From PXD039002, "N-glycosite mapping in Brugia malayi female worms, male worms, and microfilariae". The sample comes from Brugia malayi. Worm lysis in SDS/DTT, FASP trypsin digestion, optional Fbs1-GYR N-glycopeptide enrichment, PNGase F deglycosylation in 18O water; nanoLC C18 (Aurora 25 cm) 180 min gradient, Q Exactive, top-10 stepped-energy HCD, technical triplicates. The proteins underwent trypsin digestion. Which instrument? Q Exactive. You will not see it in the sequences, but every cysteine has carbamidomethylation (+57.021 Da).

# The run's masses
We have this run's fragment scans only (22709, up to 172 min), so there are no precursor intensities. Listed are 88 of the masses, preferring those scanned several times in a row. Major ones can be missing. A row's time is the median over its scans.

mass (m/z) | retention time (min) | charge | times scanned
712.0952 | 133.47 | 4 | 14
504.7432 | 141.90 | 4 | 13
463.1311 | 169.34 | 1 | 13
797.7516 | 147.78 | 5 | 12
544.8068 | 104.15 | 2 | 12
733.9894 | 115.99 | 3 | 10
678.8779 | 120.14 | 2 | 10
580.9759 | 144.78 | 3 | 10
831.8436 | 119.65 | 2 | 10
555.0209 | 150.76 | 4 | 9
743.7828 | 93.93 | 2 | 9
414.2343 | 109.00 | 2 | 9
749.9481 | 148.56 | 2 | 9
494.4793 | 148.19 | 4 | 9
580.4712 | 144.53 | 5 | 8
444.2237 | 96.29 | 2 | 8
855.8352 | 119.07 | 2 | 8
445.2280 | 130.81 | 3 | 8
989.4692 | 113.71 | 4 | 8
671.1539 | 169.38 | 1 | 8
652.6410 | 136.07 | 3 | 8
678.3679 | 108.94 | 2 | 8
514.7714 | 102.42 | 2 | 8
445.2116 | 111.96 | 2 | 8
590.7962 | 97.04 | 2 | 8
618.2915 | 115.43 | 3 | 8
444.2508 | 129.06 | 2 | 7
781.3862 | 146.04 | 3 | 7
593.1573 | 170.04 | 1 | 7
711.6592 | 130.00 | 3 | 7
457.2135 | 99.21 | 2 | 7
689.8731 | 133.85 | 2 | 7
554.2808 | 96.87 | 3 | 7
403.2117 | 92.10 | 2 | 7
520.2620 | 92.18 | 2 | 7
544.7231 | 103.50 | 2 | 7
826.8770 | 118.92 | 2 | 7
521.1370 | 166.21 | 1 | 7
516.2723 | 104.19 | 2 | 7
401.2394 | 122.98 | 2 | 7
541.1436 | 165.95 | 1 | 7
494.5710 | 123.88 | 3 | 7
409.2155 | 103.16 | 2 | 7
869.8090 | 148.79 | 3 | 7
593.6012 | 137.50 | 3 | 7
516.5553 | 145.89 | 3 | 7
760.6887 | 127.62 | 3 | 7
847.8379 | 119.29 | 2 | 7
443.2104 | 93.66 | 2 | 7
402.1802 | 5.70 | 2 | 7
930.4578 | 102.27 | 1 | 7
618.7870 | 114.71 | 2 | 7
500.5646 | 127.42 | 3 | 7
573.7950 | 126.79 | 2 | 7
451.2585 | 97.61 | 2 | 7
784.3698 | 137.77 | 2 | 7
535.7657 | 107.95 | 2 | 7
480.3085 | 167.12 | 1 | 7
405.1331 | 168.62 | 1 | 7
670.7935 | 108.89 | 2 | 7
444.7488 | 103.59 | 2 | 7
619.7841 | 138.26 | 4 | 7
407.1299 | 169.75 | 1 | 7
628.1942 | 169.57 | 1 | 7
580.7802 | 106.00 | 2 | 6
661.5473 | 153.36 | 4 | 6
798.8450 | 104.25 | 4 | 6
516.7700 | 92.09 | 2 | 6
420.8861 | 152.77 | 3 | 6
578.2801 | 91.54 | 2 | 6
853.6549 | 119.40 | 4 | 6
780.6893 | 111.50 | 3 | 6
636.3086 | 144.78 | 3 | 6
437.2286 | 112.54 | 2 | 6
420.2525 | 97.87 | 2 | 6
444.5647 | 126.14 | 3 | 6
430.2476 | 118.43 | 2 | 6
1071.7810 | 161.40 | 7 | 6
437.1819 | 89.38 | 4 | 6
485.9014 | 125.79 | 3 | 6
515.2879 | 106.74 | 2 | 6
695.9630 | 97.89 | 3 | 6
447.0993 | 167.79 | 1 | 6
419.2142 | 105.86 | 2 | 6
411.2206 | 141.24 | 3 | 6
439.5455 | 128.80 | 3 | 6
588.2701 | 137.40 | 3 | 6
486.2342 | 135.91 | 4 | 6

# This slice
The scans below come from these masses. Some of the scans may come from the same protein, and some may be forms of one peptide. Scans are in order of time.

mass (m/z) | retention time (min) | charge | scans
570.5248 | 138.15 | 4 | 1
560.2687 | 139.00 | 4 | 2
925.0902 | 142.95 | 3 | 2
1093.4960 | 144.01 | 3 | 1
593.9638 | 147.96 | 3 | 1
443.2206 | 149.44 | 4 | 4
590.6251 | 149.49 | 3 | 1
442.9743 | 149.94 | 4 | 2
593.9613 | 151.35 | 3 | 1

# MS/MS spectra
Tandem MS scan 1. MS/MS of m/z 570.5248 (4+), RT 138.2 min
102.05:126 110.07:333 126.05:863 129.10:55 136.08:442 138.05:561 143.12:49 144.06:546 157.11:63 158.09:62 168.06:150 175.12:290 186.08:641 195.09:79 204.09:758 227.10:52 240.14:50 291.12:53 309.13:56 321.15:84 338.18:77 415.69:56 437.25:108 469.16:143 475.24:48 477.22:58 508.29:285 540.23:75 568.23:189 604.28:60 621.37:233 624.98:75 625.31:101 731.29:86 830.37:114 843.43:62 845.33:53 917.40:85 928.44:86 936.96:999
Fragment ions:
175.12	y1
475.24	y3
604.28	y4
830.37	y6
415.69	y6++
917.40	y7
843.43	b7
157.11	y1-H2O
158.09	y1-NH3
138.05	ox HexNAc fragment
144.06	ox HexNAc fragment
168.06	ox HexNAc-2H2O
186.08	ox HexNAc-H2O
204.09	ox HexNAc
624.98	Y0+++
936.96	Y0++
227.10	internal PE
102.05	imm E
110.07	imm H
136.08	imm Y
625.31	Y0+++ iso1
Best match: RQQLESTISPEEYHR, carrying O-linked sugar of composition HexNAc2 (+406.159 Da) at an undetermined site
Probability correct: 0.90

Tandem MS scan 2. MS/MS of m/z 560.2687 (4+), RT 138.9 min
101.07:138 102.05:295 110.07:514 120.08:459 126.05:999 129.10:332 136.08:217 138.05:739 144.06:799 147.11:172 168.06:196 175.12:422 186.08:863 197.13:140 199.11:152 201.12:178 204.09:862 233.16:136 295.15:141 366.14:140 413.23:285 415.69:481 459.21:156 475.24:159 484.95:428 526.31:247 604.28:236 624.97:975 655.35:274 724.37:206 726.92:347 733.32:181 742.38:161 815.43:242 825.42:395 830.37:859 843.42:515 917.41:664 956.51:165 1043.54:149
Fragment ions:
175.12	y1
475.24	y3
604.28	y4
733.32	y5
830.37	y6
415.69	y6++
917.41	y7
459.21	y7++
413.23	b3
526.31	b4
655.35	b5
742.38	b6
843.42	b7
956.51	b8
1043.54	b9
295.15	y2-NH3
724.37	b6-H2O
825.42	b7-H2O
815.43	a7
138.05	ox HexNAc fragment
144.06	ox HexNAc fragment
168.06	ox HexNAc-2H2O
186.08	ox HexNAc-H2O
204.09	ox HexNAc
366.14	ox HexHexNAc
624.97	Y0+++
201.12	internal IS
101.07	imm Q
102.05	imm E
110.07	imm H
136.08	imm Y
Best match: RQQLESTISPEEYHR, carrying O-linked sugar of composition HexNAc1Hex1 (+365.132 Da) at an undetermined site
Probability correct: 0.90

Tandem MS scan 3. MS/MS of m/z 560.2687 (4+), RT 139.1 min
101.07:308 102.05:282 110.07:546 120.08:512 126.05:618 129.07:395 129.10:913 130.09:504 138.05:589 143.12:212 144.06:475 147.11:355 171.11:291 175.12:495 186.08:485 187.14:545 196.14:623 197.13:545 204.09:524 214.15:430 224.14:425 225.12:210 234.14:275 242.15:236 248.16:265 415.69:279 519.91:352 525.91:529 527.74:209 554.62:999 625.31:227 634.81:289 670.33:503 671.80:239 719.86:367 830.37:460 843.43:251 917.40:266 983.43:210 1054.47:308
Fragment ions: none
Best match: none found

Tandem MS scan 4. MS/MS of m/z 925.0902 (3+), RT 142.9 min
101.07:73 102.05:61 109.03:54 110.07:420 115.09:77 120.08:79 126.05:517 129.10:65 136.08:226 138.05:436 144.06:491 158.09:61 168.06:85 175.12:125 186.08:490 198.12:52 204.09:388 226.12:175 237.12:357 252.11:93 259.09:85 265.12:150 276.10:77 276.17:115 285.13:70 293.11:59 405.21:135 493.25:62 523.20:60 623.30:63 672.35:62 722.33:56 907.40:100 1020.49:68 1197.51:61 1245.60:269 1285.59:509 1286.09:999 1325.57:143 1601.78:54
Fragment ions:
175.12	y1
276.17	y2
405.21	y3
722.33	y6
907.40	y8
1020.49	y9
1245.60	y11
623.30	y11++
265.12	b2
523.20	b4
1197.51	b9
1325.57	b10
158.09	y1-NH3
252.11	y4-NH3++
237.12	a2
138.05	ox HexNAc fragment
144.06	ox HexNAc fragment
168.06	ox HexNAc-2H2O
186.08	ox HexNAc-H2O
204.09	ox HexNAc
1285.59	Y0++
198.12	internal QP-CO
226.12	internal QP
259.09	internal EE
285.13	internal FH
293.11	internal YE
493.25	internal HNLQ
101.07	imm Q
102.05	imm E
110.07	imm H
120.08	imm F
136.08	imm Y
1286.09	Y0++ iso1
Best match: TYEEYFHNLQPQLGQTTDETR, carrying O-linked sugar of composition HexNAc1 (+203.079 Da) at an undetermined site
Probability correct: 0.90

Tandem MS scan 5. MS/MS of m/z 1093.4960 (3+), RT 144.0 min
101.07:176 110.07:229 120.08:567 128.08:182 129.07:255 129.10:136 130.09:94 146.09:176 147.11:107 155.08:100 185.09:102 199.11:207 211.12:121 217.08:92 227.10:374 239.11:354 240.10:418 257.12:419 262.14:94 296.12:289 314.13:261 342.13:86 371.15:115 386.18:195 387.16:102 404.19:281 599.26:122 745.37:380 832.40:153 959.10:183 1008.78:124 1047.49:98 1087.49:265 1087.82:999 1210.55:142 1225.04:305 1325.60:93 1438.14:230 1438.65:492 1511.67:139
Fragment ions:
147.11	y1
262.14	y2
745.37	y7
832.40	y8
1047.49	y10
1210.55	y11
1225.04	y21++
1438.14	y25++
959.10	y25+++
1511.67	y26++
257.12	b2
404.19	b3
129.10	y1-H2O
130.09	y1-NH3
239.11	b2-H2O
240.10	b2-NH3
386.18	b3-H2O
387.16	b3-NH3
101.07	a1
1087.49	precursor-H2O+++
1087.82	precursor-NH3+++
155.08	internal PG
185.09	internal SP
199.11	internal PE-CO
217.08	internal ES
227.10	internal PE
296.12	internal PES-H2O
314.13	internal PES
342.13	internal PED
371.15	internal PGSE
599.26	internal PGSELD
110.07	imm H
120.08	imm F
1438.65	y25++ iso1
Best match: QQFPESLPEDFN(+0.98)HEQQIYSQSPGSELDK
Probability correct: 0.60
Alternative assignments: QQFPESLPEDFNHEQQ(+0.98)IYSQSPGSELDK (0.10); QQFPESLPEDFNHEQ(+0.98)QIYSQSPGSELDK (0.10)
Positional isomers that this scan does not fully resolve.

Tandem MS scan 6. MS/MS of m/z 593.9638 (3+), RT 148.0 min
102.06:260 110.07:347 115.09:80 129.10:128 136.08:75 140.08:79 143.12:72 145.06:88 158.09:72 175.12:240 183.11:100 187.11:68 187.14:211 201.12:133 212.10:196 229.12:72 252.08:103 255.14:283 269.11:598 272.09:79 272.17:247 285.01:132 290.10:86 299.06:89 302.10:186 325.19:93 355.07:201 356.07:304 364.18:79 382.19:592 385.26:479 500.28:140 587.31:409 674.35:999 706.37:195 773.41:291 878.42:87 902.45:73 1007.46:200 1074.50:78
Fragment ions:
175.12	y1
272.17	y2
385.26	y3
500.28	y4
587.31	y5
674.35	y6
773.41	y7
902.45	y8
1074.50	y10
269.11	b2
382.19	b3
706.37	b6
878.42	b8
1007.46	b9
158.09	y1-NH3
255.14	y2-NH3
364.18	b3-H2O
187.11	internal VS
201.12	internal LN(+0.98)-CO
212.10	internal PN
229.12	internal LN(+0.98)
272.09	internal SSD-H2O
290.10	internal SSD
302.10	internal N(+0.98)GE
325.19	internal LPN
102.06	imm E
110.07	imm H
Best match: MHLPNLN(+0.98)GEVSSDLPR
Probability correct: 0.95

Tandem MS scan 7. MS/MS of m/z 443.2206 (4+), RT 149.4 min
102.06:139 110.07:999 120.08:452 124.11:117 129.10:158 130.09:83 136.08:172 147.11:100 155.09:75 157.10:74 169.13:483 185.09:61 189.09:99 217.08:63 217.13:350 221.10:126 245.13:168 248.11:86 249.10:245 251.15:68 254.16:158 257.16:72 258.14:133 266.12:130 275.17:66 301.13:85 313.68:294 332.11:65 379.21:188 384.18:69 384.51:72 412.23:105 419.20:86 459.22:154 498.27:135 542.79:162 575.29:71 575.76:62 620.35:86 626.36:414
Fragment ions:
147.11	y1
275.17	y2
412.23	y3
575.29	y4
419.20	y6++
575.76	y9++
384.18	y9+++
379.21	b3
620.35	b6
129.10	y1-H2O
130.09	y1-NH3
257.16	y2-H2O
258.14	y2-NH3
332.11	internal SEN(+0.98)
102.06	imm E
110.07	imm H
120.08	imm F
136.08	imm Y
384.51	y9+++ iso1
Best match: LQHLGAPSEN(+0.98)FYHQK
Probability correct: 0.95

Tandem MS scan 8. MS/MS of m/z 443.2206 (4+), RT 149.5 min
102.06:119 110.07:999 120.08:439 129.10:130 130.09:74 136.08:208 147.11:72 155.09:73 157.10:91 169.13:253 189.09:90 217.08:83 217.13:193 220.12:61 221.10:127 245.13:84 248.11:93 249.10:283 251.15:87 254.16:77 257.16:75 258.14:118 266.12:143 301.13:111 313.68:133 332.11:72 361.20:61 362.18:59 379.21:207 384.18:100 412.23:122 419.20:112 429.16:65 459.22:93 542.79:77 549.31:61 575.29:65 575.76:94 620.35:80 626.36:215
The same precursor as scan 7 and at about the same time. Recurring here: scan 7's b3, b6, y1, y3, y4, y6++, y9++ and y9+++.
Fragment ions:
147.11	y1
412.23	y3
575.29	y4
419.20	y6++
575.76	y9++
384.18	y9+++
379.21	b3
549.31	b5
620.35	b6
129.10	y1-H2O
130.09	y1-NH3
257.16	y2-H2O
258.14	y2-NH3
361.20	b3-H2O
362.18	b3-NH3
189.09	internal SE-CO
217.08	internal SE
251.15	internal HL
266.12	internal QH
301.13	internal YH
332.11	internal SEN(+0.98)
429.16	internal PSEN(+0.98)
102.06	imm E
110.07	imm H
120.08	imm F
136.08	imm Y
Best match: LQHLGAPSEN(+0.98)FYHQK
Probability correct: 0.95

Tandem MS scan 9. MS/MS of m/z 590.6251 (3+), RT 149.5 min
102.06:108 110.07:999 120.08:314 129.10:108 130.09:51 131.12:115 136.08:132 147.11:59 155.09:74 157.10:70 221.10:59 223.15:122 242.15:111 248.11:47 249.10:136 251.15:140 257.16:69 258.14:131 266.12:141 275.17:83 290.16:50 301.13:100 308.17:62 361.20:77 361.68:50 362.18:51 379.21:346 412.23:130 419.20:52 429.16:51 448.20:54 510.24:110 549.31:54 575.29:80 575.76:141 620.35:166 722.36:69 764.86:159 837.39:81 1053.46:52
The same neutral mass as scan 7, in a different charge state and at about the same time. The peaks in common include scan 7's b3, b6, y1, y2, y3, y4, y6++ and y9++.
Fragment ions:
147.11	y1
275.17	y2
412.23	y3
575.29	y4
722.36	y5
361.68	y5++
837.39	y6
419.20	y6++
1053.46	y8
575.76	y9++
764.86	y13++
510.24	y13+++
242.15	b2
379.21	b3
549.31	b5
620.35	b6
129.10	y1-H2O
130.09	y1-NH3
257.16	y2-H2O
258.14	y2-NH3
361.20	b3-H2O
362.18	b3-NH3
223.15	internal HL-CO
251.15	internal HL
266.12	internal QH
301.13	internal YH
308.17	internal HLG
429.16	internal PSEN(+0.98)
448.20	internal FYH
102.06	imm E
110.07	imm H
120.08	imm F
136.08	imm Y
Best match: LQHLGAPSEN(+0.98)FYHQK
Probability correct: 0.99

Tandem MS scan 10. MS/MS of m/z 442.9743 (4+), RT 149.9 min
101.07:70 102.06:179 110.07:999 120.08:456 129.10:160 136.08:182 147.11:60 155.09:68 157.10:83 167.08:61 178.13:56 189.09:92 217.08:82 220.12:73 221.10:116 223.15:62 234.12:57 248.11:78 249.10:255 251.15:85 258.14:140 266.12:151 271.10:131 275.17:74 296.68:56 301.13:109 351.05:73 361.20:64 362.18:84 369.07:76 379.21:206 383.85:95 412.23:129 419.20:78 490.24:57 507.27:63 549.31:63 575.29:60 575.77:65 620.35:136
Compared with scan 7, the neutral mass is about 0.99 Da lighter. The peaks in common include that scan's b3, b6, y1, y2, y3 and y4. Moved by the same mass, divided by the ion's charge: scan 7's y9+++ to 383.85.
Fragment ions:
147.11	y1
275.17	y2
412.23	y3
575.29	y4
383.85	y9+++
379.21	b3
549.31	b5
620.35	b6
129.10	y1-H2O
258.14	y2-NH3
361.20	b3-H2O
362.18	b3-NH3
189.09	internal SE-CO
217.08	internal SE
223.15	internal HL-CO
251.15	internal HL
266.12	internal QH
301.13	internal YH
101.07	imm Q
102.06	imm E
110.07	imm H
120.08	imm F
136.08	imm Y
Best match: LQHLGAPSENFYHQK
Probability correct: 0.98

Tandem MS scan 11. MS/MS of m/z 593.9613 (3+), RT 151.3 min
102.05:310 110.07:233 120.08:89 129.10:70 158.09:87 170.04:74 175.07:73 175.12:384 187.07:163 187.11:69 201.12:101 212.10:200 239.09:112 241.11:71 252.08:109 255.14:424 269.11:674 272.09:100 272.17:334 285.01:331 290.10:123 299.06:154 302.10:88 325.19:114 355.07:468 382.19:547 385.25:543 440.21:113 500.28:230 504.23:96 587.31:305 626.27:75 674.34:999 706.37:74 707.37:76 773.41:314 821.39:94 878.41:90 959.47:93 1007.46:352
The same precursor as scan 6, but 3 min later. Recurring here: scan 6's b9, y1, y2, y3, y4, y5, y6 and y7.
Fragment ions:
175.12	y1
272.17	y2
385.25	y3
500.28	y4
587.31	y5
674.34	y6
773.41	y7
959.47	y9
269.11	b2
382.19	b3
706.37	b6
821.39	b7
878.41	b8
1007.46	b9
504.23	b9++
158.09	y1-NH3
255.14	y2-NH3
241.11	a2
175.07	internal SS
187.07	internal GE
187.11	internal VS
212.10	internal PN
272.09	internal SSD-H2O
290.10	internal SSD
302.10	internal N(+0.98)GE
325.19	internal LPN
440.21	internal PNLN(+0.98)
626.27	internal PNLN(+0.98)GE
102.05	imm E
110.07	imm H
Best match: MHLPNLN(+0.98)GEVSSDLPR
Probability correct: 0.98

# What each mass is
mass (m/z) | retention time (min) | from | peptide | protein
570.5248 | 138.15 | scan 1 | RQQLESTISPEEYHR with O-linked sugar of composition HexNAc2 (+406.159 Da) (unlocalised) | Thrombospondin type 1 domain containing protein (A0A4E9EZP8)
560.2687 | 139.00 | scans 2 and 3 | RQQLESTISPEEYHR with O-linked sugar of composition HexNAc1Hex1 (+365.132 Da) (unlocalised) | Thrombospondin type 1 domain containing protein (A0A4E9EZP8)
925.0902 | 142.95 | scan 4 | TYEEYFHNLQPQLGQTTDETR with O-linked sugar of composition HexNAc1 (+203.079 Da); the site is not settled | Thrombospondin type 1 domain containing protein (A0A4E9EZP8)
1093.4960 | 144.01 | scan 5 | QQFPESLPEDFN(+0.98)HEQQIYSQSPGSELDK (uncertain) | Thrombospondin type 1 domain containing protein (A0A4E9EZP8), if the peptide is right
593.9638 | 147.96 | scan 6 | MHLPNLN(+0.98)GEVSSDLPR | Thrombospondin type 1 domain containing protein (A0A4E9EZP8)
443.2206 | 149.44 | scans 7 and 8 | LQHLGAPSEN(+0.98)FYHQK | Thrombospondin type 1 domain containing protein (A0A4E9EZP8)
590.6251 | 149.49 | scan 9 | LQHLGAPSEN(+0.98)FYHQK | Thrombospondin type 1 domain containing protein (A0A4E9EZP8)
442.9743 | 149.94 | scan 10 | LQHLGAPSENFYHQK | Thrombospondin type 1 domain containing protein (A0A4E9EZP8)
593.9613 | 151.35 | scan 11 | MHLPNLN(+0.98)GEVSSDLPR | Thrombospondin type 1 domain containing protein (A0A4E9EZP8)

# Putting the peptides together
- Scans 1, 2, 4, 6, 7, 8, 9, 10 and 11: 4 peptides of Thrombospondin type 1 domain containing protein (Bm7870, A0A4E9EZP8). These scans cover residues 362-377, 397-417, 575-589 and 651-665 of its 1112 residues. Scan 5 may belong here too.